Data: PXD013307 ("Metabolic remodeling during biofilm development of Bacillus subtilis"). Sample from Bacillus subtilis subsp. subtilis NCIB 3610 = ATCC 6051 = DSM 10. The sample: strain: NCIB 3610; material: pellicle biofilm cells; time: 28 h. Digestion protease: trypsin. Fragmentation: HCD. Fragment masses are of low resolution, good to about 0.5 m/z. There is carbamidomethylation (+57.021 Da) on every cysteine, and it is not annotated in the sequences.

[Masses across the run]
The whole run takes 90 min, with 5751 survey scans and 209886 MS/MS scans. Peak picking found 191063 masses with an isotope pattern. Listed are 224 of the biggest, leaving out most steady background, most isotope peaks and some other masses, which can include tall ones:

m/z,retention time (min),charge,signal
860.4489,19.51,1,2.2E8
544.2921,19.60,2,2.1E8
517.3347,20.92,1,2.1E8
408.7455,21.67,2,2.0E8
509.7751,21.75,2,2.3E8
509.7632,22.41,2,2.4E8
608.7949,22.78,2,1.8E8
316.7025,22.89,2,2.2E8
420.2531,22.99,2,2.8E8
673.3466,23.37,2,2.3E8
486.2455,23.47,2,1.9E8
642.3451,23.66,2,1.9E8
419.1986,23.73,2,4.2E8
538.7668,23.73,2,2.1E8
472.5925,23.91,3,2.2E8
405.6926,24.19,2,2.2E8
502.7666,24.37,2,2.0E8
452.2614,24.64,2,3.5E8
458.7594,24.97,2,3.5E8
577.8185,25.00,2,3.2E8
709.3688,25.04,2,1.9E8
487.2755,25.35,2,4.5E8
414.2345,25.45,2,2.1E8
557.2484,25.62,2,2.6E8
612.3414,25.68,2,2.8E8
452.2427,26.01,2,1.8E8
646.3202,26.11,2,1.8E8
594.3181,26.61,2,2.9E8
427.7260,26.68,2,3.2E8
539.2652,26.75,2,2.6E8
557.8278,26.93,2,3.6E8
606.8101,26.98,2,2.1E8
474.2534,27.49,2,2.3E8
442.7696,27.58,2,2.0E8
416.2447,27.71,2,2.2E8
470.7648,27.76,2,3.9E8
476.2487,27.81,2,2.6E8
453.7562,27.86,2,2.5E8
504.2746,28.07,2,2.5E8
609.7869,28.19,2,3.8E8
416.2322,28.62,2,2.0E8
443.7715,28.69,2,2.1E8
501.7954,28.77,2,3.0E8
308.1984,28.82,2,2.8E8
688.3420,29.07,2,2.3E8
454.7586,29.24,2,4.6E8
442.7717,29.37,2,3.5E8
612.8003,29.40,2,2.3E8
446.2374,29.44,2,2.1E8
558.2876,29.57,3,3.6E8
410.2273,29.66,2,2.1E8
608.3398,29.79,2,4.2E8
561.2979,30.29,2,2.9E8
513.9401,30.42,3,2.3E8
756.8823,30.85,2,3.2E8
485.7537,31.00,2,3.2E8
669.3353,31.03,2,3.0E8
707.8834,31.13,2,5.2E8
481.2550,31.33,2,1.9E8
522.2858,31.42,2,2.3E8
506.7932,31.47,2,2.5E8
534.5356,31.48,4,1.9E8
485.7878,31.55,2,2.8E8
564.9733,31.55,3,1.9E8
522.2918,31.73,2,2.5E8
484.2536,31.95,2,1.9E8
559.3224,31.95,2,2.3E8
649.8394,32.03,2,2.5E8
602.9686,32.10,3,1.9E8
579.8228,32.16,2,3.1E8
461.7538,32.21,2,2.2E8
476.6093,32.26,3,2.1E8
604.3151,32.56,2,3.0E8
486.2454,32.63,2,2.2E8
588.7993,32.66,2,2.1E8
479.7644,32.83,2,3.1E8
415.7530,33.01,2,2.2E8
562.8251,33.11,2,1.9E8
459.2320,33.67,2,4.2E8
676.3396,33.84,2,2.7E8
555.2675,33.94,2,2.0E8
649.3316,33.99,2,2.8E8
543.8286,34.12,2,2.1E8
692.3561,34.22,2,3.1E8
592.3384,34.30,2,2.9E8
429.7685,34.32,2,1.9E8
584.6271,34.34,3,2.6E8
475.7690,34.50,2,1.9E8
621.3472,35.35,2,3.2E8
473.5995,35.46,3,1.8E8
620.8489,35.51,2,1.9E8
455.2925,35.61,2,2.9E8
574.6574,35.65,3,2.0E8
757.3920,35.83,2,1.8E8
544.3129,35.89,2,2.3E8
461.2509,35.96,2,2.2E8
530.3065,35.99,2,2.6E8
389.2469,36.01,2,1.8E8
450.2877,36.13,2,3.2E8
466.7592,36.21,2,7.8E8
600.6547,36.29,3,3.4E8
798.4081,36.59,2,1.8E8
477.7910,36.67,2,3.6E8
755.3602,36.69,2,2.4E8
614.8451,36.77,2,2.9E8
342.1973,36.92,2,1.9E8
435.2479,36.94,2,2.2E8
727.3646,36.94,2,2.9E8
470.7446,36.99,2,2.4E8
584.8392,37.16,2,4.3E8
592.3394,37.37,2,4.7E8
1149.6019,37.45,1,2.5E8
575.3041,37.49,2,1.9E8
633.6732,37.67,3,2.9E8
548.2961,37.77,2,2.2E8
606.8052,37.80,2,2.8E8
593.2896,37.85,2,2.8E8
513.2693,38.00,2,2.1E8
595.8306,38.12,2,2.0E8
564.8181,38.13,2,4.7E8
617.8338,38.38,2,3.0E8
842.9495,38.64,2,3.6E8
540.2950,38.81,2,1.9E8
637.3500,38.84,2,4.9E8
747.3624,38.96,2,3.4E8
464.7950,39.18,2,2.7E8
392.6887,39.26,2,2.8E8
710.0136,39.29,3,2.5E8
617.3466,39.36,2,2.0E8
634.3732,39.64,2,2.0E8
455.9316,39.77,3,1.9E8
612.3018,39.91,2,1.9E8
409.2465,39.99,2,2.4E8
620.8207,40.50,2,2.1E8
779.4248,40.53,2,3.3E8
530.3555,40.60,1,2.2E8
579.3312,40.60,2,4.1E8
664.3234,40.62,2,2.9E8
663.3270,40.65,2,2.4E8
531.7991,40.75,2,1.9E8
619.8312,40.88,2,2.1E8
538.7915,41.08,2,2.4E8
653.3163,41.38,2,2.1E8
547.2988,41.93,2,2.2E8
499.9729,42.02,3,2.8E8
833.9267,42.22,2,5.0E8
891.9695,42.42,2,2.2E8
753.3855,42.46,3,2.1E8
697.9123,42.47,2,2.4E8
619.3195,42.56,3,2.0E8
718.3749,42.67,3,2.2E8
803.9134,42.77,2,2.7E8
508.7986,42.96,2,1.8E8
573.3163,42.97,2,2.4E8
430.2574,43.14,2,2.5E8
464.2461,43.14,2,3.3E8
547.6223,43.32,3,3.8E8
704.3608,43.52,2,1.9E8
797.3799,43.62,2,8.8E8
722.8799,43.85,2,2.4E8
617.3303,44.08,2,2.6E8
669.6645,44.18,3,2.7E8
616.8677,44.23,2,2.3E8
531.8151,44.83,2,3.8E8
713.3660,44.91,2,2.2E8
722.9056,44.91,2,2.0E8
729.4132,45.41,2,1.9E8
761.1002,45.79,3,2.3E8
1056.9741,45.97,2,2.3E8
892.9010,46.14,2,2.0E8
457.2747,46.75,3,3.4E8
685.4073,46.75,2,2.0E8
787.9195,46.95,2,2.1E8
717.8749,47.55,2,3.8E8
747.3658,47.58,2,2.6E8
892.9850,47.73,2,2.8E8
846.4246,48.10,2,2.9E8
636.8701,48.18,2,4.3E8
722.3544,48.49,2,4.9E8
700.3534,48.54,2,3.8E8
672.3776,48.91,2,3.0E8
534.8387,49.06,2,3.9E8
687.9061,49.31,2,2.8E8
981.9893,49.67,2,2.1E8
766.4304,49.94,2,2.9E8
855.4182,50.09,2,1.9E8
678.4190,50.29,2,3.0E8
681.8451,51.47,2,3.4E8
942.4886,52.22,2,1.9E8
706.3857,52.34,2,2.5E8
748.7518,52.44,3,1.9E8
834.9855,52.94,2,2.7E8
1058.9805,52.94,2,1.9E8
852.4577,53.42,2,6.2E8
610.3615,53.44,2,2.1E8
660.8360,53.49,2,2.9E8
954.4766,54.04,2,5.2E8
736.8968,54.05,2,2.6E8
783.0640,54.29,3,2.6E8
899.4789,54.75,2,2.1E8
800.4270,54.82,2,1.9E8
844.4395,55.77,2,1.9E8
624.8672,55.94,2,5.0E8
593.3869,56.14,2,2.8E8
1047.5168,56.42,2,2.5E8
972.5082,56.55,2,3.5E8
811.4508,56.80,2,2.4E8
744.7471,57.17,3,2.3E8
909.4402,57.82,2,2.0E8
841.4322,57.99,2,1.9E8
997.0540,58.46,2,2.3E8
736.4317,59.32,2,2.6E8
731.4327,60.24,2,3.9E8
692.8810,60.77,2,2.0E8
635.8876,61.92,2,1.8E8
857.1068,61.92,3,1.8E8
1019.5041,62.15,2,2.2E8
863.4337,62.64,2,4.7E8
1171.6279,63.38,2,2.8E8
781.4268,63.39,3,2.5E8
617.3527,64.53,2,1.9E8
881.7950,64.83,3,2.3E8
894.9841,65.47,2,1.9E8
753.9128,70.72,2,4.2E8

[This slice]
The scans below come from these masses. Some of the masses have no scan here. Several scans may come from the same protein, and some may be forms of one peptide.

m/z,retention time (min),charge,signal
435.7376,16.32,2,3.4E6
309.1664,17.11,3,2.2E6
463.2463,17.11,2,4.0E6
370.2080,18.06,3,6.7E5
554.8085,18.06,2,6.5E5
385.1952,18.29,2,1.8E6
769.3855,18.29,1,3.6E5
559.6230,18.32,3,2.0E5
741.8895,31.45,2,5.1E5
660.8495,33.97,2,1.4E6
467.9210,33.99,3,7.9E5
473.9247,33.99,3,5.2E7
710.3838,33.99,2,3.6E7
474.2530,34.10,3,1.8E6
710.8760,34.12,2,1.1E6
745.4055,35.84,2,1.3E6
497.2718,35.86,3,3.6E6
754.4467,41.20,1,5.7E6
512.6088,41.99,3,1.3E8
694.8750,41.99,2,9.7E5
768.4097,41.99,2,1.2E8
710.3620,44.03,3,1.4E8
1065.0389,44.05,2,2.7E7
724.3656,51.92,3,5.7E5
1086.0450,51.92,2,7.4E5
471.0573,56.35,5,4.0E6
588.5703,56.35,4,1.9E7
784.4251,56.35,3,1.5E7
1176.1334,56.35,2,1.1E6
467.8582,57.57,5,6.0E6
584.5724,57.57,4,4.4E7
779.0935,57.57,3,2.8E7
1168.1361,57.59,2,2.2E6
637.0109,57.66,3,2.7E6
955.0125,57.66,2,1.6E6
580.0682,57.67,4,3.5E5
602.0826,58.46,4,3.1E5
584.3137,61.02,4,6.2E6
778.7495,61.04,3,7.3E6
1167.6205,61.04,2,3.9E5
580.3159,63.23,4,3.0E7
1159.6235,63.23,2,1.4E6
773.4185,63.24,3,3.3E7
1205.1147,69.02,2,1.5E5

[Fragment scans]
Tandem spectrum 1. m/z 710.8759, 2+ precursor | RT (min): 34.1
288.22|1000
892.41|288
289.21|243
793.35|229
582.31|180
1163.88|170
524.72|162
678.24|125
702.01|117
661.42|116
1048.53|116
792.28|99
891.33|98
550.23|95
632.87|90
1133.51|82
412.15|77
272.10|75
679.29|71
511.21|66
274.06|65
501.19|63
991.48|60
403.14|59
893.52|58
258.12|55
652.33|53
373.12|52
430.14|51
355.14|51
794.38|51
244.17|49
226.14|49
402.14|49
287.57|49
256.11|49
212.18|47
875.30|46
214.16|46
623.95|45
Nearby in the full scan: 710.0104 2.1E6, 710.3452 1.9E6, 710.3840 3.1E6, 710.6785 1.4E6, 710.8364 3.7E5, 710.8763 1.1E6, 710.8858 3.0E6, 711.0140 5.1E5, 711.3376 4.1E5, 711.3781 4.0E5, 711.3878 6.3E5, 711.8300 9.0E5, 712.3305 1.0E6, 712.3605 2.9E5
Peaks accounted for:
  288.22 y2+
  403.14 y3+
  550.23 y4+
  678.24 y5+
  793.35 y6+
  892.41 y7+
  991.48 y8+
  1048.53 y9+
  524.72 y9++
  582.31 y10++
  632.87 y11++
  661.42 y12++
  258.12 b3+
  373.12 b4+
  430.14 b5+
  1133.51 b11+
  875.30 y7-NH3+
  652.33 y12-H2O++
  355.14 b4-H2O+
  412.15 b5-H2O+
  511.21 b6-H2O+
  402.14 a5+
  702.01 prec-H2O++
  679.29 y5+ 13C
  794.38 y6+ 13C
  893.52 y7+ 13C
Candidate: VGTDGVVN[Deamidated]KFDIR
Conf.: secure, 98%
Next best: none in contention

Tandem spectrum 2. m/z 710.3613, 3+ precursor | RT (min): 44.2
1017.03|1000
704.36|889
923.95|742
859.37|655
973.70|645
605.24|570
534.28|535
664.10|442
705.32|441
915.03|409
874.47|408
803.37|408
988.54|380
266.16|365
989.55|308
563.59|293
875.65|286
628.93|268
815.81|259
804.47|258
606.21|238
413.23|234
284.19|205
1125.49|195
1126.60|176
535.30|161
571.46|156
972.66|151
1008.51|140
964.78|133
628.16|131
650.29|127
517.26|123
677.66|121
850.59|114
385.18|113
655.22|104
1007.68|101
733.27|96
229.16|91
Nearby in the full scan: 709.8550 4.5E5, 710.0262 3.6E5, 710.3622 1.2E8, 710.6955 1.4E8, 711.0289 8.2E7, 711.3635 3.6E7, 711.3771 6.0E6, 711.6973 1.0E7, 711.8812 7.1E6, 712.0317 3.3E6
Peaks accounted for:
  534.28 y4+
  605.24 y5+
  704.36 y6+
  803.37 y7+
  874.47 y8+
  988.54 y9+
  1125.49 y10+
  563.59 y10++
  677.66 y12++
  815.81 y14++
  859.37 y15++
  923.95 y16++
  284.19 b3+
  413.23 b4+
  571.46 b10++
  628.16 b11++
  664.10 b12++
  517.26 y4-NH3+
  1007.68 y18-H2O++
  266.16 b3-H2O+
  385.18 a4+
  655.22 b12-NH3++ or b12-H2O++
  535.30 y4+ 13C
  606.21 y5+ 13C
  705.32 y6+ 13C
  804.47 y7+ 13C
  875.65 y8+ 13C
Candidate: PSVESFELDHNAVVAPYVR
Conf.: secure, 99%
Next best: none in contention

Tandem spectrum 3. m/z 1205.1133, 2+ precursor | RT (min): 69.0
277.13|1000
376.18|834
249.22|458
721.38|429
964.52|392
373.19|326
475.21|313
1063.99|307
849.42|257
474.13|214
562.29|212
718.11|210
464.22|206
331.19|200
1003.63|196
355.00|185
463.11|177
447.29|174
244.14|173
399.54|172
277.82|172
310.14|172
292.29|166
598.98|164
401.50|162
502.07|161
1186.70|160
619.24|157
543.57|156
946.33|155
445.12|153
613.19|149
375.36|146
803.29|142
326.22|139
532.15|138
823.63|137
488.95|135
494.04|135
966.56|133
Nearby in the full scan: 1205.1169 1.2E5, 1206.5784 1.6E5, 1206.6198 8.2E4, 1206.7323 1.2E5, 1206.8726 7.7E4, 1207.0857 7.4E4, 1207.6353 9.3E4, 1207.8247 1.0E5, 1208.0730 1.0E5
Peaks accounted for:
  849.42 y7+
  964.52 y8+
  277.13 b2+
  376.18 b3+
  475.21 b4+
  562.29 b5+
  619.24 b6+
  249.22 a2+
  447.29 a4+
  946.33 b9+ or y8-H2O+
Candidate: YLVVSGEPTSAEIVDLLEDTMK
Conf.: secure, 99%
Next best: none in contention

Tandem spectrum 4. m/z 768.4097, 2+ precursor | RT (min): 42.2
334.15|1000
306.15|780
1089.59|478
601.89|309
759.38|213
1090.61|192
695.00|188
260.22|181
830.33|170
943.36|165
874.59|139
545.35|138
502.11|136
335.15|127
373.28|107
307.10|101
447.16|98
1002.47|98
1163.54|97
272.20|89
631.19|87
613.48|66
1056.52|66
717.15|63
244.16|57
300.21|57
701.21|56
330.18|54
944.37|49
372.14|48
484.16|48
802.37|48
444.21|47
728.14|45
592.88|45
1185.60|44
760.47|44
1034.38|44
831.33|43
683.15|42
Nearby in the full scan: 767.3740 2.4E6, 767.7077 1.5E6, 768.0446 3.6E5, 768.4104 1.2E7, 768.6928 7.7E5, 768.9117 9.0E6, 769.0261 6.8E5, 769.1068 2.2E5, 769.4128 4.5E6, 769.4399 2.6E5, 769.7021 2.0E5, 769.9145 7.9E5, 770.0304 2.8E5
Peaks accounted for:
  260.22 y2+
  373.28 y3+
  631.19 y5+
  874.59 y7+
  1002.47 y8+
  1089.59 y9+
  545.35 y9++
  601.89 y10++
  695.00 y11++
  334.15 b2+
  447.16 b3+
  1034.38 b8+
  1163.54 b9+
  484.16 y4-H2O+
  613.48 y5-H2O+
  1185.60 y10-NH3+
  592.88 y10-H2O++
  306.15 a2+
  502.11 y4+ or y8++
  1090.61 y9+ 13C
Candidate: FWLSQDKEELLK
Conf.: secure, 99%
Next best: none in contention

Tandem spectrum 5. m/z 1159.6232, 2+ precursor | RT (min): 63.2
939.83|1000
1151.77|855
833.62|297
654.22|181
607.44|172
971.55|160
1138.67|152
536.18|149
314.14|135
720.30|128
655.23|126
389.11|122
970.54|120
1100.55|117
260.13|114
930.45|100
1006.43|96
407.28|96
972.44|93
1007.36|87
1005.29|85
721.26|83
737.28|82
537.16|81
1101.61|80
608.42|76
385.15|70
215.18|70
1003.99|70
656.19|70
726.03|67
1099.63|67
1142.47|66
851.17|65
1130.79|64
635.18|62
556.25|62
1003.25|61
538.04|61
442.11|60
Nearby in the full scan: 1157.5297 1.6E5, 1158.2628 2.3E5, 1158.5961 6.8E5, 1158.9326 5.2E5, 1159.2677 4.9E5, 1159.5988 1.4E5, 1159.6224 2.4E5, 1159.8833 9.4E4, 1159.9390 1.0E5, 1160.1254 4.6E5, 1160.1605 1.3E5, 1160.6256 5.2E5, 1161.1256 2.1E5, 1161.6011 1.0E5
Peaks accounted for:
  389.11 y3+
  536.18 y4+
  607.44 y5+
  720.30 y6+
  833.62 y7+
  970.54 y8+
  1099.63 y9+
  726.03 y12++
  1003.25 y17++
  314.14 b3+
  442.11 b4+
  654.22 b6+
  1005.29 b9+
  737.28 b7-H2O+
  851.17 b8-NH3+
  608.42 y5+ 13C
Candidate: [Gln->pyro-Glu]-QAMKPDTIHTLEHLLAFTIR
Conf.: secure, 99%
Next best: none in contention

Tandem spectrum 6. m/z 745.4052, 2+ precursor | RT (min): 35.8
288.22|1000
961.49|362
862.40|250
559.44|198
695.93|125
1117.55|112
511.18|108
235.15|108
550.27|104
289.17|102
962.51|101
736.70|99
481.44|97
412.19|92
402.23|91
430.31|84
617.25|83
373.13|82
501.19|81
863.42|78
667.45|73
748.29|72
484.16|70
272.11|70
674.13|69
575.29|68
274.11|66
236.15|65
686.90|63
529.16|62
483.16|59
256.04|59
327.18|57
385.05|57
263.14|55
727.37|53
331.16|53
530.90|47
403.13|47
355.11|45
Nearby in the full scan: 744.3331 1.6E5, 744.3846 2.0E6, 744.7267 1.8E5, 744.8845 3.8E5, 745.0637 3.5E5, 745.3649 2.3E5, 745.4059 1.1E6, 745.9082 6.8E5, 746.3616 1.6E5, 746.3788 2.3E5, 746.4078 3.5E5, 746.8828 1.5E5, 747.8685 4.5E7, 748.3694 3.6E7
Compared with scan 1, this peptide measures about 69.06 Da heavier. Recurring here: scan 1's b4+, b5+, y2+ and y4+. Shifted by that mass, divided by the ion's charge: that scan's y6+ to 862.40, y7+ to 961.49, y9+ to 1117.55, y9++ to 559.44, y10++ to 617.25.
Peaks accounted for:
  288.22 y2+
  550.27 y4+
  748.29 y5+
  862.40 y6+
  961.49 y7+
  481.44 y7++
  530.90 y8++
  1117.55 y9+
  559.44 y9++
  617.25 y10++
  667.45 y11++
  695.93 y12++
  373.13 b4+
  430.31 b5+
  529.16 b6+
  686.90 y12-H2O++
  355.11 b4-H2O+
  412.19 b5-H2O+
  511.18 b6-H2O+
  402.23 a5+
  501.19 a6+
  736.70 prec-H2O++
  863.42 y6+ 13C
  962.51 y7+ 13C
Candidate: VGTDGVVNK[Butyryl]FDIR
Conf.: favoured, 75%
Next best: none in contention

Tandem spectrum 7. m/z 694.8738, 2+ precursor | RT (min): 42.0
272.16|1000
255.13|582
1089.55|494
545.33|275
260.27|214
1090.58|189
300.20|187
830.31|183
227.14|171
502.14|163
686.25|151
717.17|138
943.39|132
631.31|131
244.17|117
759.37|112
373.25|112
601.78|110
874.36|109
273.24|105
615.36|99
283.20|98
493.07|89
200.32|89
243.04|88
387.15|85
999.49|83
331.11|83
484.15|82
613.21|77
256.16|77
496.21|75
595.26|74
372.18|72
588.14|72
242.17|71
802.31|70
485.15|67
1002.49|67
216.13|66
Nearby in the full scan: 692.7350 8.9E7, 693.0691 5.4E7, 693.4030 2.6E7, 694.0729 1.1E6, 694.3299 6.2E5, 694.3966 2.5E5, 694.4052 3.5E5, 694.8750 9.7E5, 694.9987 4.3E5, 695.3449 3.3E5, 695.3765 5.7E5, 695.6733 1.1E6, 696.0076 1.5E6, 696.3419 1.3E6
Relative to scan 4, this peptide measures about 147.07 Da lighter. The two peak together, so the shorter may have broken off the longer in the ion source. The peaks in common include that scan's y2+, y3+, y5+, y7+, y8+, y9+, y9++ and y10++. Moved by the same mass: scan 4's b3+ to 300.20 (b2+ here).
Peaks accounted for:
  260.27 y2+
  373.25 y3+
  502.14 y4+
  631.31 y5+
  759.37 y6+
  874.36 y7+
  1002.49 y8+
  1089.55 y9+
  545.33 y9++
  601.78 y10++
  300.20 b2+
  387.15 b3+
  242.17 y2-H2O+
  243.04 y2-NH3+
  999.49 b8-NH3+
  272.16 a2+
  1090.58 y9+ 13C
Candidate: WLSQDKEELLK
Conf.: secure, 99%
Next best: none in contention

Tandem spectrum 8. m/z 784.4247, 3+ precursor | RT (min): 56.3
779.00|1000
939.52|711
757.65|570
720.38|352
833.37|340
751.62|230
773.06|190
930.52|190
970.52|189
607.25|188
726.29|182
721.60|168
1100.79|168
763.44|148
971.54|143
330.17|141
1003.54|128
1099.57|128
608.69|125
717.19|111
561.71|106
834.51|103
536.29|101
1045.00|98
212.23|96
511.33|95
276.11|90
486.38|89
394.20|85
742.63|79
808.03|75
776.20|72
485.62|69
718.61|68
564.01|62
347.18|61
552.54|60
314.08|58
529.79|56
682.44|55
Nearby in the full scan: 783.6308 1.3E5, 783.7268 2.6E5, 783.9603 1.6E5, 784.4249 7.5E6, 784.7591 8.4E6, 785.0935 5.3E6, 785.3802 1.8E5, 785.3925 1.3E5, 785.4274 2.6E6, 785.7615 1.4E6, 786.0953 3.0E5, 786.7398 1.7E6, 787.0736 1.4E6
Against scan 5, this peptide measures about 33.02 Da heavier. Recurring here: scan 5's y4+, y5+, y6+, y7+, y8+, y9+ and y17++. Shifted by that mass: that scan's b3+ to 347.18.
Peaks accounted for:
  536.29 y4+
  607.25 y5+
  720.38 y6+
  833.37 y7+
  970.52 y8+
  485.62 y8++
  1099.57 y9+
  1003.54 y17++
  347.18 b3+
  682.44 b12-H2O++
  561.71 b10-NH3++ or b10-H2O++
  726.29 y12++ or b19+++
  834.51 y7+ 13C
  971.54 y8+ 13C
Candidate: QAM[Oxidation]KPDTIHTLEHLLAFTIR
Conf.: probable, 90%
Next best: none in contention

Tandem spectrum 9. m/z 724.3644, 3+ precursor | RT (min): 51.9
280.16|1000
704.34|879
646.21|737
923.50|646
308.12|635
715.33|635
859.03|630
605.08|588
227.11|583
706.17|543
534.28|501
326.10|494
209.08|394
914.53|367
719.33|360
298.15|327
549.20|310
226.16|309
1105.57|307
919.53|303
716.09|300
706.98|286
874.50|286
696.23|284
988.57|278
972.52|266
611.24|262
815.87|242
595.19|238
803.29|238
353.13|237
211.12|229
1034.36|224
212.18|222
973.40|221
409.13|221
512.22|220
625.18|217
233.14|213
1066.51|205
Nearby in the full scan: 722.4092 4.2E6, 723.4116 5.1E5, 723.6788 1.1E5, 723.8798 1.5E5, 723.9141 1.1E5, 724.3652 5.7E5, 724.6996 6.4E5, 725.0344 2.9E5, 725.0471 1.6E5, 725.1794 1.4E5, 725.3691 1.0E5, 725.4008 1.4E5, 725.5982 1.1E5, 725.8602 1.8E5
Against scan 2, the neutral mass is about 42.01 Da heavier. Shared peaks include scan 2's y4+, y6+, y8+, y9+, y14++, y15++ and y16++. Moved by the same mass: that scan's b3+ to 326.10.
Peaks accounted for:
  534.28 y4+
  704.34 y6+
  874.50 y8+
  988.57 y9+
  815.87 y14++
  859.03 y15++
  923.50 y16++
  227.11 b2+
  326.10 b3+
  209.08 b2-H2O+
  308.12 b3-H2O+
  298.15 a3+
Candidate: [Acetyl]-PSVESFELDHNAVVAPYVR
Conf.: secure, 99%
Next best: none in contention

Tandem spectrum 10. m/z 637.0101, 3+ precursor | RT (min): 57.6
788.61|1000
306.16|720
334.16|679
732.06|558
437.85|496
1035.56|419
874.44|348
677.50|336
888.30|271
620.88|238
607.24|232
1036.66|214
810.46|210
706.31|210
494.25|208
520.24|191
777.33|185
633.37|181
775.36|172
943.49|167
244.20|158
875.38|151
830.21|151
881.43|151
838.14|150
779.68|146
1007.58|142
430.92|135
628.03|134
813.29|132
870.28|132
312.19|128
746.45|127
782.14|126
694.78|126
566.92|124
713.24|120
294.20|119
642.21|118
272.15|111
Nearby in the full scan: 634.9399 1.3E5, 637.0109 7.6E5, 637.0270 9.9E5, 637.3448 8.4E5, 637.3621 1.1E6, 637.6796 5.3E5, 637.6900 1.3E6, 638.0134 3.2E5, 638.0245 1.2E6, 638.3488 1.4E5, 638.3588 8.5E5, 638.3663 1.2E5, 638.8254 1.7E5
Peaks accounted for: -
Candidate: none found

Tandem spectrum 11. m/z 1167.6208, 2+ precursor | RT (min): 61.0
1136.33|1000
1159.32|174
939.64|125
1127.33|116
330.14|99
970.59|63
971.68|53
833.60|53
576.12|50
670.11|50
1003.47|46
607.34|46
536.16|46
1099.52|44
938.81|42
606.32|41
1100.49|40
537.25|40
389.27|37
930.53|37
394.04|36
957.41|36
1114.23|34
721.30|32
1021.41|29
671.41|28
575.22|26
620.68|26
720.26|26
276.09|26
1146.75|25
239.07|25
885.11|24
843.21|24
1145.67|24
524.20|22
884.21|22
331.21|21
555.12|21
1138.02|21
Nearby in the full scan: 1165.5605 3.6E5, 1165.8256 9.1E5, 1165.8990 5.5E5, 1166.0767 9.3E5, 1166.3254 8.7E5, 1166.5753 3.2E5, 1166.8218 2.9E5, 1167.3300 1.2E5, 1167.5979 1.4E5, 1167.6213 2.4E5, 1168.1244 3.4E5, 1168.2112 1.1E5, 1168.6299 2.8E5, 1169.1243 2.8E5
Against scan 5, the neutral mass is about 16.00 Da heavier. The peaks in common include scan 5's y3+, y4+, y5+, y6+, y7+, y8+ and y9+. Shifted by that mass: scan 5's b3+ to 330.14, b6+ to 670.11, b9+ to 1021.41.
Peaks accounted for:
  389.27 y3+
  536.16 y4+
  607.34 y5+
  720.26 y6+
  833.60 y7+
  970.59 y8+
  1099.52 y9+
  330.14 b3+
  555.12 b5+
  670.11 b6+
  884.21 b8+
  1021.41 b9+
  1003.47 b9-H2O+
Candidate: [Gln->pyro-Glu]-QAM[Oxidation]KPDTIHTLEHLLAFTIR
Conf.: secure, 99%
Next best: none in contention

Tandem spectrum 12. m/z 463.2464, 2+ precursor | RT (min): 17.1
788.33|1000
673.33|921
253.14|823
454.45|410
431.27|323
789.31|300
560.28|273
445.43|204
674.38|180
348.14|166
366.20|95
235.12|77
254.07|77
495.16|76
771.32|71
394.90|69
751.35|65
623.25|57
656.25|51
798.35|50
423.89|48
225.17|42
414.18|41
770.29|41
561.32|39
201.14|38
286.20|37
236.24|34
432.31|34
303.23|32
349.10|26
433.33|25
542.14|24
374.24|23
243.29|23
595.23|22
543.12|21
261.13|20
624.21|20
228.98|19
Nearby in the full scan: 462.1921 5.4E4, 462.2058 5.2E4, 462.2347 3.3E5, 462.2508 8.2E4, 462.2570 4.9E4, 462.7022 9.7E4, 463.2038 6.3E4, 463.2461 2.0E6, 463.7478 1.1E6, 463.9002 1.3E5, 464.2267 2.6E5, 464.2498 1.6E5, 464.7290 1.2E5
Peaks accounted for:
  303.23 y2+
  374.24 y3+
  431.27 y4+
  560.28 y5+
  673.33 y6+
  788.33 y7+
  253.14 b2+
  366.20 b3+
  495.16 b4+
  623.25 b6+
  751.35 b7+
  286.20 y2-NH3+
  414.18 y4-NH3+
  656.25 y6-NH3+
  770.29 y7-H2O+
  771.32 y7-NH3+
  235.12 b2-H2O+
  348.14 b3-H2O+
  225.17 a2+
  595.23 a6+
  454.45 prec-H2O++
  432.31 y4+ 13C
  561.32 y5+ 13C
  624.21 b6+ 13C
  674.38 y6+ 13C
  789.31 y7+ 13C
Candidate: HDLEGAKR
Conf.: secure, 99%
Next best: none in contention

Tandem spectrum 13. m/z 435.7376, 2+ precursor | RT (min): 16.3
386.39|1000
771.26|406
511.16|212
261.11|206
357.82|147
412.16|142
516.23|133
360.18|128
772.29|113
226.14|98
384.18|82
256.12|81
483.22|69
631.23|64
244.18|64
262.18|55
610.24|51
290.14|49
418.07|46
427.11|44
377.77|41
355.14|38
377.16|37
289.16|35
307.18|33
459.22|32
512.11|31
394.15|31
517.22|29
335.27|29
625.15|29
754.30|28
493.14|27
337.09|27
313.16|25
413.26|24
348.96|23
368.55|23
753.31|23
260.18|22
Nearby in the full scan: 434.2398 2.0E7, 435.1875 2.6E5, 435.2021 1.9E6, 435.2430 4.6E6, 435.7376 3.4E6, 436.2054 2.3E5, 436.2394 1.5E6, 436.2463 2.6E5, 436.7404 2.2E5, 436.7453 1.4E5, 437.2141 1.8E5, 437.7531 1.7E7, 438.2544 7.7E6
Peaks accounted for:
  261.11 y2+
  360.18 y3+
  459.22 y4+
  516.23 y5+
  631.23 y6+
  357.82 y7++
  771.26 y8+
  386.39 y8++
  355.14 b4+
  412.16 b5+
  511.16 b6+
  610.24 b7+
  753.31 y8-H2O+
  754.30 y8-NH3+
  337.09 b4-H2O+
  394.15 b5-H2O+
  493.14 b6-H2O+
  384.18 a5+
  483.22 a6+
  413.26 b5+ 13C
  512.11 b6+ 13C
  517.22 y5+ 13C
  772.29 y8+ 13C
Candidate: VGT[Dehydrated]DGVVNK
Conf.: favoured, 80%
Next best: VGTD[Dehydrated]GVVNK (outside chance, 10%)
These differ only in where the modification sits.

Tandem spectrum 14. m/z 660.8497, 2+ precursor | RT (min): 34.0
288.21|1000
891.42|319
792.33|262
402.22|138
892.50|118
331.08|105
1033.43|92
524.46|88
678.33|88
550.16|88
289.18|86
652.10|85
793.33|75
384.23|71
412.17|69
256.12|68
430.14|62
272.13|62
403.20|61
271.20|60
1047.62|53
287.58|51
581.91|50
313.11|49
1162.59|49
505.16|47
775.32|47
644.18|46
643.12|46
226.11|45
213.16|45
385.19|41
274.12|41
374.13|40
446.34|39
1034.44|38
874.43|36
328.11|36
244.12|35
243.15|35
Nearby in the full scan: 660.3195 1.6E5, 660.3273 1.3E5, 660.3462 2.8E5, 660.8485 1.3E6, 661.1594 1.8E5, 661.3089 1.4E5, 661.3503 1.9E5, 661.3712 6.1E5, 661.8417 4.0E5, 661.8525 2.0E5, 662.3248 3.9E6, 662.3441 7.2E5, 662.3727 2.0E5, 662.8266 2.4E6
Relative to scan 1, this peptide measures about 100.05 Da lighter. Shared peaks include that scan's y2+, y3+, y4+, y5+, y9++ and y10++. Moved by the same mass: that scan's b11+ to 1033.43 (b10+ here), y7+ to 792.33 (y6+ here), y8+ to 891.42 (y7+ here).
Peaks accounted for:
  288.21 y2+
  403.20 y3+
  550.16 y4+
  678.33 y5+
  792.33 y6+
  891.42 y7+
  446.34 y7++
  1047.62 y9+
  524.46 y9++
  1162.59 y10+
  581.91 y10++
  274.12 b3+
  331.08 b4+
  430.14 b5+
  643.12 b7+
  1033.43 b10+
  271.20 y2-NH3+
  775.32 y6-NH3+
  874.43 y7-NH3+
  256.12 b3-H2O+
  313.11 b4-H2O+
  412.17 b5-H2O+
  402.22 a5+
  652.10 prec-H2O++
  793.33 y6+ 13C
  892.50 y7+ 13C
  1034.44 b10+ 13C
Candidate: GTDGVVNKFDIR
Conf.: secure, 99%
Next best: none in contention

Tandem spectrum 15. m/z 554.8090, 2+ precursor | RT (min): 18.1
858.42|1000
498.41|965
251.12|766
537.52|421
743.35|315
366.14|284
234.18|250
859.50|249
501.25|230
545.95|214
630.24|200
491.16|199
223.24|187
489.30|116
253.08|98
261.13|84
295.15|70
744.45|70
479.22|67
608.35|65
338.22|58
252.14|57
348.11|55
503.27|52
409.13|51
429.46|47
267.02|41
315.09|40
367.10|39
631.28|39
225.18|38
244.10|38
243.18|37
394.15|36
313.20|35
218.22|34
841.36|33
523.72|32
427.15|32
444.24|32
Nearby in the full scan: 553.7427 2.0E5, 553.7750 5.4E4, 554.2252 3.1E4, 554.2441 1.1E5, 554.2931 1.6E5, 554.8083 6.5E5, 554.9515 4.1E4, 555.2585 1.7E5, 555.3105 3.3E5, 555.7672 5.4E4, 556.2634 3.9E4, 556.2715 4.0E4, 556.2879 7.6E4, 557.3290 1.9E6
Peaks accounted for:
  444.24 y3+
  501.25 y4+
  630.24 y5+
  743.35 y6+
  858.42 y7+
  498.41 y8++
  251.12 b2+
  366.14 b3+
  479.22 b4+
  608.35 b5+
  427.15 y3-NH3+
  841.36 y7-NH3+
  489.30 y8-H2O++
  348.11 b3-H2O+
  223.24 a2+
  338.22 a3+
  545.95 prec-H2O++
  367.10 b3+ 13C
  631.28 y5+ 13C
  744.45 y6+ 13C
  859.50 y7+ 13C
Candidate: LHDLEGAK[Butyryl]R
Conf.: probable, 85%
Next best: none in contention

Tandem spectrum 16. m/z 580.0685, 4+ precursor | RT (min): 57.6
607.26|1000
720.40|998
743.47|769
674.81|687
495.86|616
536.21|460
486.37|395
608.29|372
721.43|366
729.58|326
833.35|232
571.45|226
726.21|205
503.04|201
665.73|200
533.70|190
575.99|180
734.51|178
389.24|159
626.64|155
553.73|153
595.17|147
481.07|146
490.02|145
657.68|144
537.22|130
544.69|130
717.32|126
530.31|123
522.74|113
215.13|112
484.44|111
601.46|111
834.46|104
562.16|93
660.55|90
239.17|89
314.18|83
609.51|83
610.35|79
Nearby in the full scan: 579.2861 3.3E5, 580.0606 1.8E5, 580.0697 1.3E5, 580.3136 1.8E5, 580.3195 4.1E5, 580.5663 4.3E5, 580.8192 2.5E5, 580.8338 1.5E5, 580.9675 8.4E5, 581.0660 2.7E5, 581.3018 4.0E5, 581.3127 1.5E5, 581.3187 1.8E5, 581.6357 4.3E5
Peaks accounted for:
  389.24 y3+
  536.21 y4+
  607.26 y5+
  720.40 y6+
  833.35 y7+
  484.44 y12+++
  553.73 b10++
  674.81 b12++
  495.86 b13+++
  726.21 y12++ or a7+
  537.22 y4+ 13C
  608.29 y5+ 13C
  721.43 y6+ 13C
  834.46 y7+ 13C
Candidate: QAMKPDT[Dehydrated]IHTLEHLLAFTIR
Conf.: uncertain, 45%
Next best: QAMKPD[Dehydrated]TIHTLEHLLAFTIR (outside chance, 25%); QAMKPDTIHT[Dehydrated]LEHLLAFTIR (outside chance, 10%)
These differ only in where the modification sits.

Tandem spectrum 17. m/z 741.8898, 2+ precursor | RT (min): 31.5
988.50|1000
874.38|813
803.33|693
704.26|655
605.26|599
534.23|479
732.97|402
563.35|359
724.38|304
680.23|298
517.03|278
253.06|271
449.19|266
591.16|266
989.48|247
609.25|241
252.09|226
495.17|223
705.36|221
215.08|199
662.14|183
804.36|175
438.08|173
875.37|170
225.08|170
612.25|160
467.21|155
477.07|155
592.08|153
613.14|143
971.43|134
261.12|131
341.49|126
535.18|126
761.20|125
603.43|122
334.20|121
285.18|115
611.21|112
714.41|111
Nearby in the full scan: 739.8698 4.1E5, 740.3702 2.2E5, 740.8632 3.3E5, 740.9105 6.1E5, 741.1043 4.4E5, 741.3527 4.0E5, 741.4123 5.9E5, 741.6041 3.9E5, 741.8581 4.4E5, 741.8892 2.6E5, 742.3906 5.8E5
Compared with scan 2, this peptide measures about 646.30 Da lighter. Shared peaks include that scan's y4+, y5+, y6+, y7+, y8+, y9+ and y10++.
Peaks accounted for:
  534.23 y4+
  605.26 y5+
  704.26 y6+
  803.33 y7+
  874.38 y8+
  988.50 y9+
  563.35 y10++
  495.17 b4+
  609.25 b5+
  680.23 b6+
  971.43 y9-NH3+
  225.08 b2-H2O+
  477.07 b4-H2O+
  591.16 b5-H2O+
  662.14 b6-H2O+
  761.20 b7-H2O+
  215.08 a2+
  467.21 a4+
  732.97 prec-H2O++
  535.18 y4+ 13C
  705.36 y6+ 13C
  804.36 y7+ 13C
  875.37 y8+ 13C
  989.48 y9+ 13C
Candidate: ELDHNAVVAPYVR
Conf.: secure, 99%
Next best: none in contention

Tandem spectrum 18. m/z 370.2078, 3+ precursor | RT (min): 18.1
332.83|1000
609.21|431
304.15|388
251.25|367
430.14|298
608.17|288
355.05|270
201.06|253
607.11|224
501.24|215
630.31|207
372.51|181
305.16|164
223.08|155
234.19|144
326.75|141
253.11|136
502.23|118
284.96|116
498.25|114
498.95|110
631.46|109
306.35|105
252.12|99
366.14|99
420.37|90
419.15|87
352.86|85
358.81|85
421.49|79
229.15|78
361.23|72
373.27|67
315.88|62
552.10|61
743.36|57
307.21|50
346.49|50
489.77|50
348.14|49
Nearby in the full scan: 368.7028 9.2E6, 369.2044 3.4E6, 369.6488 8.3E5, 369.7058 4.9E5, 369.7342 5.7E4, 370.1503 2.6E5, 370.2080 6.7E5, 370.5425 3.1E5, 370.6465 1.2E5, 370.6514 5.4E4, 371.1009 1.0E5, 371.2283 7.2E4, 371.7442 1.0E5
The same neutral mass as scan 15, in a different charge state and at about the same time. The peaks in common include that scan's b3+, b5+, y4+, y5+, y6+ and y8++.
Peaks accounted for:
  501.24 y4+
  251.25 y4++
  630.31 y5+
  315.88 y5++
  743.36 y6+
  372.51 y6++
  498.25 y8++
  366.14 b3+
  608.17 b5+
  348.14 b3-H2O+
  223.08 a2+
  332.83 y8+++ or b6++
  631.46 y5+ 13C
Candidate: LHDLEGAK[Butyryl]R
Conf.: probable, 85%
Next best: none in contention

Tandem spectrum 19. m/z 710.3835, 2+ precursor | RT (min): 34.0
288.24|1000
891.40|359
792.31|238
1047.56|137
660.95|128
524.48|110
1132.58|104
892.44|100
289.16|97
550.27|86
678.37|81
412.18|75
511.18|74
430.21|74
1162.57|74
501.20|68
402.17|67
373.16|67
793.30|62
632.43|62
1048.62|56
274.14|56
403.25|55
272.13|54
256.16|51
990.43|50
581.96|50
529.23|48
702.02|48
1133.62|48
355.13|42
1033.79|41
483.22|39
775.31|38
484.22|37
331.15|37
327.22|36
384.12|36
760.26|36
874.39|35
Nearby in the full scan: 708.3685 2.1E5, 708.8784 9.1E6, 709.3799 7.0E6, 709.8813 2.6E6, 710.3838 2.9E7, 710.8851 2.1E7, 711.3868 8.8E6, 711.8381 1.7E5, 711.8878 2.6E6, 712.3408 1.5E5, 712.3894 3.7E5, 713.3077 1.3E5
Against scan 1, the neutral mass is about 0.98 Da lighter. The peaks in common include that scan's y2+, y3+, y4+, y5+, y9++, y10++, y11++ and y12++.
Peaks accounted for:
  288.24 y2+
  403.25 y3+
  550.27 y4+
  678.37 y5+
  792.31 y6+
  891.40 y7+
  990.43 y8+
  1047.56 y9+
  524.48 y9++
  1162.57 y10+
  581.96 y10++
  632.43 y11++
  660.95 y12++
  373.16 b4+
  430.21 b5+
  529.23 b6+
  1132.58 b11+
  775.31 y6-NH3+
  874.39 y7-NH3+
  355.13 b4-H2O+
  412.18 b5-H2O+
  511.18 b6-H2O+
  402.17 a5+
  793.30 y6+ 13C
  892.44 y7+ 13C
  1048.62 y9+ 13C
  1133.62 b11+ 13C
Candidate: VGTDGVVNKFDIR
Conf.: secure, 99%
Next best: none in contention

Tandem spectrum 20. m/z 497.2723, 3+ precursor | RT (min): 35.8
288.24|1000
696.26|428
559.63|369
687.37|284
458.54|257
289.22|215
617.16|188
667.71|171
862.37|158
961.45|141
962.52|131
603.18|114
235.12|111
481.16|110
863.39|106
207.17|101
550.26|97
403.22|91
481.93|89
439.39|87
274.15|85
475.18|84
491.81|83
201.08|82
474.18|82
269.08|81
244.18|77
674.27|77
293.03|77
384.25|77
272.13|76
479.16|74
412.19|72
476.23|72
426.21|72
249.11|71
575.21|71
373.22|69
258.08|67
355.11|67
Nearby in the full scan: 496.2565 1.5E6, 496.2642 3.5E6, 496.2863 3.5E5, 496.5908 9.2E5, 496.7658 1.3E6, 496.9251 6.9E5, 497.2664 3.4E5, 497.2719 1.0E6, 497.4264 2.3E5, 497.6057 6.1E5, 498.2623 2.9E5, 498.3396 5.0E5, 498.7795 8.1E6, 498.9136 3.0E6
Peaks accounted for: -
Candidate: no reliable match

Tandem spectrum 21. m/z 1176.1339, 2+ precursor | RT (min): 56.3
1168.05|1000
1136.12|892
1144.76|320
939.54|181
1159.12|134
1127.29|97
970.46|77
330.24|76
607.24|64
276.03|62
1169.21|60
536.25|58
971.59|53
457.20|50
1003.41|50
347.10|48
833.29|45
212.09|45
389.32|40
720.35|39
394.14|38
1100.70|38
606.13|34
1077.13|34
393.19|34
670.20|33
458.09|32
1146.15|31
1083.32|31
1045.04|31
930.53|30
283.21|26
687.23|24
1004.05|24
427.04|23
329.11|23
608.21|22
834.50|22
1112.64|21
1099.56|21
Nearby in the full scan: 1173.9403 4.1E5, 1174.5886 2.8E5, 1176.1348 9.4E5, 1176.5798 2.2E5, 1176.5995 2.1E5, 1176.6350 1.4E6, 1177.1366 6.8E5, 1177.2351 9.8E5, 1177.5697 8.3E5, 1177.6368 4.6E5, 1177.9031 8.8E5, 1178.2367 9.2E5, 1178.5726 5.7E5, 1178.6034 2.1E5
Same neutral mass as scan 8, at another charge and at about the same time. The peaks in common include that scan's b3+, y4+, y5+, y6+, y8+ and y9+.
Peaks accounted for:
  536.25 y4+
  607.24 y5+
  720.35 y6+
  970.46 y8+
  1099.56 y9+
  347.10 b3+
  687.23 b6+
  329.11 b3-H2O+
  457.20 b4-H2O+
  670.20 b6-NH3+
  1168.05 prec-NH3++
  608.21 y5+ 13C
  971.59 y8+ 13C
Candidate: QAM[Oxidation]KPDTIHTLEHLLAFTIR
Conf.: probable, 90%
Next best: none in contention

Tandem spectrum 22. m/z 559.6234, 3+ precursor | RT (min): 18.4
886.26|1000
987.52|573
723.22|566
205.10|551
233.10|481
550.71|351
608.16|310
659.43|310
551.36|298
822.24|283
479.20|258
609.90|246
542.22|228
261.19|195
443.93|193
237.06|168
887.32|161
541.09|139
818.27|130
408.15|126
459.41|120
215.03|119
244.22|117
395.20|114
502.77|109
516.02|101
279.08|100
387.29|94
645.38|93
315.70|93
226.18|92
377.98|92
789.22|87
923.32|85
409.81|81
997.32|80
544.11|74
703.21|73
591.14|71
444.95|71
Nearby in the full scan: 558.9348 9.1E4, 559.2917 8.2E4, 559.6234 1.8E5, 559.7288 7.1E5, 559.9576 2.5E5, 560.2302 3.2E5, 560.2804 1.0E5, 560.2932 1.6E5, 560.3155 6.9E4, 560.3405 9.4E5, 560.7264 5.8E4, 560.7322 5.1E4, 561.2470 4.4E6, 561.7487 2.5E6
Peaks accounted for:
  261.19 y2+
  459.41 y4+
  544.11 y10++
  591.14 b5+
  609.90 b11++
  659.43 b12++
  244.22 y2-NH3+
  395.20 y8++ or b6++
  789.22 y8+ or b6+
Candidate: HCGVHK[Butyryl]VGTDGVVNK
Conf.: outside chance, 35%
Next best: none in contention

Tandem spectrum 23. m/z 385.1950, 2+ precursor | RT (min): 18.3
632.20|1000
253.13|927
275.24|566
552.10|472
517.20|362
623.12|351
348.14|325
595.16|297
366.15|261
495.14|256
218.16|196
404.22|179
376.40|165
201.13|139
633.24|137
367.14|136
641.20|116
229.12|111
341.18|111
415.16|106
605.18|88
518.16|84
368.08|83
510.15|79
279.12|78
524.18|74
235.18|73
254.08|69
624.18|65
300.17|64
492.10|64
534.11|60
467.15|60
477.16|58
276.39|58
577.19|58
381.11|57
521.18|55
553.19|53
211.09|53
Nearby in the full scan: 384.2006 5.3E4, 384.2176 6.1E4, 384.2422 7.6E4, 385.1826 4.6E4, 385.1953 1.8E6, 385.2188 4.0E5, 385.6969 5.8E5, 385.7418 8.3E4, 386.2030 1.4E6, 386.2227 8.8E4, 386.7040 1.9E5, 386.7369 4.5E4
Compared with scan 12, the neutral mass is about 156.10 Da lighter. Shared peaks include that scan's b2+, b3+, b4+ and b6+. Shifted by that mass: that scan's y3+ to 218.16 (y2+ here), y4+ to 275.24 (y3+ here), y5+ to 404.22 (y4+ here), y6+ to 517.20 (y5+ here), y7+ to 632.20 (y6+ here).
Peaks accounted for:
  218.16 y2+
  275.24 y3+
  404.22 y4+
  517.20 y5+
  632.20 y6+
  253.13 b2+
  366.15 b3+
  495.14 b4+
  552.10 b5+
  623.12 b6+
  201.13 y2-NH3+
  235.18 b2-H2O+
  348.14 b3-H2O+
  477.16 b4-H2O+
  534.11 b5-H2O+
  605.18 b6-H2O+
  467.15 a4+
  524.18 a5+
  376.40 prec-H2O++
  518.16 y5+ 13C
  553.19 b5+ 13C
  624.18 b6+ 13C
  633.24 y6+ 13C
Candidate: HDLEGAK
Conf.: secure, 99%
Next best: none in contention

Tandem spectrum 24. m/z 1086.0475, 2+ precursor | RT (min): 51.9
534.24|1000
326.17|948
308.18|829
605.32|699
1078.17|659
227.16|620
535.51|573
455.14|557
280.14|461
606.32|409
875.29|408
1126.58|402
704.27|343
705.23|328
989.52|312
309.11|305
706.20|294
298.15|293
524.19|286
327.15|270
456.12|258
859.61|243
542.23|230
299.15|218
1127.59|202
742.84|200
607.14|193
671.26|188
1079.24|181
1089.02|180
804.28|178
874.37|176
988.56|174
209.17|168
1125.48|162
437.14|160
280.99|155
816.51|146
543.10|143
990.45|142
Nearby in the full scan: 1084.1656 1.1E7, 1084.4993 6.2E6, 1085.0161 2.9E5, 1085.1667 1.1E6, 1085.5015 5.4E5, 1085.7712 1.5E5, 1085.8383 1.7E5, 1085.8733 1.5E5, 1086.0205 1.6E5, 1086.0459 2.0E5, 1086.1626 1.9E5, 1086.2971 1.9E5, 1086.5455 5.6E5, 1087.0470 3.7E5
Same neutral mass as scan 9, at another charge and at about the same time. The peaks in common include that scan's b2+, b3+, y4+, y6+, y8+ and y9+.
Peaks accounted for:
  534.24 y4+
  605.32 y5+
  704.27 y6+
  874.37 y8+
  988.56 y9+
  1125.48 y10+
  227.16 b2+
  326.17 b3+
  455.14 b4+
  542.23 b5+
  209.17 b2-H2O+
  308.18 b3-H2O+
  524.19 b5-H2O+
  671.26 b6-H2O+
  298.15 a3+
  437.14 y3+ or b4-H2O+
Candidate: [Acetyl]-PSVESFELDHNAVVAPYVR
Conf.: secure, 99%
Next best: none in contention

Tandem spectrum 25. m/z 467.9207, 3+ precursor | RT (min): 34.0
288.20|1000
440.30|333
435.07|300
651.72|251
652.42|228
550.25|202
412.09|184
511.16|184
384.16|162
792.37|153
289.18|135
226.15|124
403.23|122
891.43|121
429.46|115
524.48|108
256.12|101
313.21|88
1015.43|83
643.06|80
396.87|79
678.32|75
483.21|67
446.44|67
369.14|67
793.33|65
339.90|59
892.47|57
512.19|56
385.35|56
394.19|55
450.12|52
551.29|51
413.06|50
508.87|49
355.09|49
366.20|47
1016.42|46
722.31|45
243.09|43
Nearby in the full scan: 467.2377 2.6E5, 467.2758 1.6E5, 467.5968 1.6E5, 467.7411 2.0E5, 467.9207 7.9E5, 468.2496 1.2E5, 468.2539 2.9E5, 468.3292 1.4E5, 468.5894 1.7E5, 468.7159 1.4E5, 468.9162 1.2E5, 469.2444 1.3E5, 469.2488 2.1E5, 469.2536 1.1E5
Compared with scan 19, the neutral mass is about 18.01 Da lighter. The peaks in common include that scan's y2+, y3+, y4+, y5+, y6+, y7+ and y9++. Shifted by that mass, divided by the ion's charge: scan 19's b4+ to 355.09, b5+ to 412.09, b6+ to 511.16, y12++ to 651.72.
Peaks accounted for:
  288.20 y2+
  403.23 y3+
  550.25 y4+
  678.32 y5+
  792.37 y6+
  396.87 y6++
  891.43 y7+
  446.44 y7++
  524.48 y9++
  651.72 y12++
  435.07 y12+++
  355.09 b4+
  412.09 b5+
  511.16 b6+
  256.12 b6++
  394.19 b5-H2O+
  384.16 a5+
  413.06 b5+ 13C
  512.19 b6+ 13C
  551.29 y4+ 13C
  793.33 y6+ 13C
  892.47 y7+ 13C
Candidate: VGT[Dehydrated]DGVVNKFDIR
Conf.: uncertain, 55%
Next best: VGTD[Dehydrated]GVVNKFDIR (outside chance, 35%)
These differ only in where the modification sits.

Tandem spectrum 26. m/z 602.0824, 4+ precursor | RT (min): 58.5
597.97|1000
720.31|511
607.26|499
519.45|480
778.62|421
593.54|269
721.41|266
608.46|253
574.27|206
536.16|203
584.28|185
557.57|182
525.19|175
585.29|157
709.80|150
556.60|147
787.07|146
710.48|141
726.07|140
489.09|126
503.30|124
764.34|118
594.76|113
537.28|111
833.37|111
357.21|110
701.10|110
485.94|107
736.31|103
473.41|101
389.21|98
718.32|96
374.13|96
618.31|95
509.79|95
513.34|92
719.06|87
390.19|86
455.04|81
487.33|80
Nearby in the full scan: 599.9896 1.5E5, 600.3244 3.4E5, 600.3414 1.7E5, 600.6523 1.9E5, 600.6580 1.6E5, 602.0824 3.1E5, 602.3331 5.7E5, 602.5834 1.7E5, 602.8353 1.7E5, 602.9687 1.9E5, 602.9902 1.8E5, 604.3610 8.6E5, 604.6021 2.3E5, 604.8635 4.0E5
Peaks accounted for:
  389.21 y3+
  536.16 y4+
  607.26 y5+
  720.31 y6+
  833.37 y7+
  726.07 y12++
  718.32 b12++
  787.07 b13++
  608.46 y5+ 13C
  721.41 y6+ 13C
Candidate: QAMK[Butyryl]PDTIHTLEHLLAFTIR
Conf.: outside chance, 30%
Next best: none in contention

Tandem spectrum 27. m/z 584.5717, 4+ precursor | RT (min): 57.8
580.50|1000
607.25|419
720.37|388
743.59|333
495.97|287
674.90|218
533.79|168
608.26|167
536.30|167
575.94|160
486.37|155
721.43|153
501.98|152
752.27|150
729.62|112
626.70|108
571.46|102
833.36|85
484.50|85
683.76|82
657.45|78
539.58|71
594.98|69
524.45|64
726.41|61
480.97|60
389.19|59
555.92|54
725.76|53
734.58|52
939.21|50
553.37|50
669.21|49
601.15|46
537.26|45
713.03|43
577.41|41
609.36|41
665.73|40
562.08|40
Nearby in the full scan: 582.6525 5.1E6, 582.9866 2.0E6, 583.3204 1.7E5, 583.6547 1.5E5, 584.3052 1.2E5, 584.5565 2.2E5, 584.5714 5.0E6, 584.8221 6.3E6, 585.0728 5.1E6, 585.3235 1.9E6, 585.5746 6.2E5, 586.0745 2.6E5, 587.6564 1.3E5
Compared with scan 8, this peptide measures about 15.99 Da lighter. The peaks in common include scan 8's y4+, y5+, y6+ and y7+.
Peaks accounted for:
  389.19 y3+
  536.30 y4+
  607.25 y5+
  720.37 y6+
  833.36 y7+
  657.45 y11++
  725.76 y12++
  484.50 y12+++
  939.21 y16++
  752.27 b13++
  683.76 b12++ or b18+++
  537.26 y4+ 13C
  608.26 y5+ 13C
  721.43 y6+ 13C
Candidate: QAMKPDTIHTLEHLLAFTIR
Conf.: secure, 99%
Next best: none in contention

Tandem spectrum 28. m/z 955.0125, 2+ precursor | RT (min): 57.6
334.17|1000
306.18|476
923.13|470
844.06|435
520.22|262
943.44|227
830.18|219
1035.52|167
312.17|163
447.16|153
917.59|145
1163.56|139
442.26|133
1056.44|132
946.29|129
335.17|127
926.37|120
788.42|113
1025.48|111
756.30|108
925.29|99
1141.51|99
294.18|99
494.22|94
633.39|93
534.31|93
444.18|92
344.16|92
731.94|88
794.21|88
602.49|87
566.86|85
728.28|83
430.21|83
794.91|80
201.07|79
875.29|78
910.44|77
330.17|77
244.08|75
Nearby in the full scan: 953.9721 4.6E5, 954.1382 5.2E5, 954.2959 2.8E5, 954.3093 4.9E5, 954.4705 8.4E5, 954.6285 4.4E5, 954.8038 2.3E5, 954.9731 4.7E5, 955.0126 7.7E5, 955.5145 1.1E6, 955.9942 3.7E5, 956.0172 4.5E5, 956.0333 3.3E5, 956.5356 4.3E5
Relative to scan 4, the neutral mass is about 373.21 Da heavier. The peaks in common include scan 4's b2+, b3+ and b9+. Moved by the same mass, divided by the ion's charge: scan 4's y2+ to 633.39 (y5+ here), y9++ to 731.94 (y12++ here), y10++ to 788.42 (y13++ here).
Peaks accounted for:
  520.22 y4+
  633.39 y5+
  566.86 y9++
  731.94 y12++
  788.42 y13++
  334.17 b2+
  447.16 b3+
  534.31 b4+
  1163.56 b9+
  844.06 b13++
  917.59 b14++
  306.18 a2+
  946.29 prec-H2O++
Candidate: FWLSQDKEELLK[Butyryl]VFG
Conf.: favoured, 80%
Next best: none in contention

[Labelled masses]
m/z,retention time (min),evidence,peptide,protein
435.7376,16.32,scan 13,VGT[Dehydrated]DGVVNK (site uncertain),luxS
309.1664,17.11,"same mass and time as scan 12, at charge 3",HDLEGAKR,luxS
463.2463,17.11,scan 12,HDLEGAKR,luxS
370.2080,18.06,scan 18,LHDLEGAK[Butyryl]R,luxS
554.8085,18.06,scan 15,LHDLEGAK[Butyryl]R,luxS
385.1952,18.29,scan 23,HDLEGAK,luxS
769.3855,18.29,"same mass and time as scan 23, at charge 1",HDLEGAK,luxS
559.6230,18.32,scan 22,HCGVHK[Butyryl]VGTDGVVNK (only a guess),"luxS, if the peptide is right"
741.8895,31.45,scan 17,ELDHNAVVAPYVR,luxS
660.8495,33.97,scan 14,GTDGVVNKFDIR,luxS
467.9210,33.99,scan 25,VGT[Dehydrated]DGVVNKFDIR (site uncertain),luxS
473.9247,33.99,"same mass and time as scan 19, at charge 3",VGTDGVVNKFDIR,luxS
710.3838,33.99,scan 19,VGTDGVVNKFDIR,luxS
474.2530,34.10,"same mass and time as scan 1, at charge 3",VGTDGVVN[Deamidated]KFDIR,luxS
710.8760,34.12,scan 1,VGTDGVVN[Deamidated]KFDIR,luxS
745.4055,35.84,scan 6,VGTDGVVNK[Butyryl]FDIR (uncertain),"luxS, if the peptide is right"
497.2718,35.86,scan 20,no label,-
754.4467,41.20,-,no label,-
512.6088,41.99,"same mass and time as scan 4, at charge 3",FWLSQDKEELLK,luxS
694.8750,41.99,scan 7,WLSQDKEELLK,luxS
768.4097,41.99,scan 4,FWLSQDKEELLK,luxS
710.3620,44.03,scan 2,PSVESFELDHNAVVAPYVR,luxS
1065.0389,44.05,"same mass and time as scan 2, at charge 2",PSVESFELDHNAVVAPYVR,luxS
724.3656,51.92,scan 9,[Acetyl]-PSVESFELDHNAVVAPYVR,luxS
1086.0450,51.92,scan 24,[Acetyl]-PSVESFELDHNAVVAPYVR,luxS
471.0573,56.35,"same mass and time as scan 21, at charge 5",QAM[Oxidation]KPDTIHTLEHLLAFTIR,luxS
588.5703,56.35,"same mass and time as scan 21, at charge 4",QAM[Oxidation]KPDTIHTLEHLLAFTIR,luxS
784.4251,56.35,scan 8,QAM[Oxidation]KPDTIHTLEHLLAFTIR,luxS
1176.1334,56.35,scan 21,QAM[Oxidation]KPDTIHTLEHLLAFTIR,luxS
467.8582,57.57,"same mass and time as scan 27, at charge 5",QAMKPDTIHTLEHLLAFTIR,luxS
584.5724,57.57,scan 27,QAMKPDTIHTLEHLLAFTIR,luxS
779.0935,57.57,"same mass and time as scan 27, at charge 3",QAMKPDTIHTLEHLLAFTIR,luxS
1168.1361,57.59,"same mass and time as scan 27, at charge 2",QAMKPDTIHTLEHLLAFTIR,luxS
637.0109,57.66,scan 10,no label,-
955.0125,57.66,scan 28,FWLSQDKEELLK[Butyryl]VFG (uncertain),"luxS, if the peptide is right"
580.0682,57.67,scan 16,QAMKPDT[Dehydrated]IHTLEHLLAFTIR (only a guess),"luxS, if the peptide is right"
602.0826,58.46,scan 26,QAMK[Butyryl]PDTIHTLEHLLAFTIR (only a guess),"luxS, if the peptide is right"
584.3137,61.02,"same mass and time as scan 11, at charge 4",[Gln->pyro-Glu]-QAM[Oxidation]KPDTIHTLEHLLAFTIR,luxS
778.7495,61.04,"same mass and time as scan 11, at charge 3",[Gln->pyro-Glu]-QAM[Oxidation]KPDTIHTLEHLLAFTIR,luxS
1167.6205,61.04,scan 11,[Gln->pyro-Glu]-QAM[Oxidation]KPDTIHTLEHLLAFTIR,luxS
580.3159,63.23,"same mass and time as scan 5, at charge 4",[Gln->pyro-Glu]-QAMKPDTIHTLEHLLAFTIR,luxS
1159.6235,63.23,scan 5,[Gln->pyro-Glu]-QAMKPDTIHTLEHLLAFTIR,luxS
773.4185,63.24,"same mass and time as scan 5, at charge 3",[Gln->pyro-Glu]-QAMKPDTIHTLEHLLAFTIR,luxS
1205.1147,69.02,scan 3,YLVVSGEPTSAEIVDLLEDTMK,luxS

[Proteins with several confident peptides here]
- Scans 1, 2, 3, 4, 5, 7, 8, 9, 11, 12, 13, 14, 15, 17, 18, 19, 21, 23, 24, 25 and 27: 12 peptides of S-ribosylhomocysteine lyase (luxS, O34667). These scans cover residues 2-20, 27-39, 46-65, 89-110, 131-139 and 143-154 of its 157 residues. Scans 6, 16, 22, 26 and 28 may belong here too.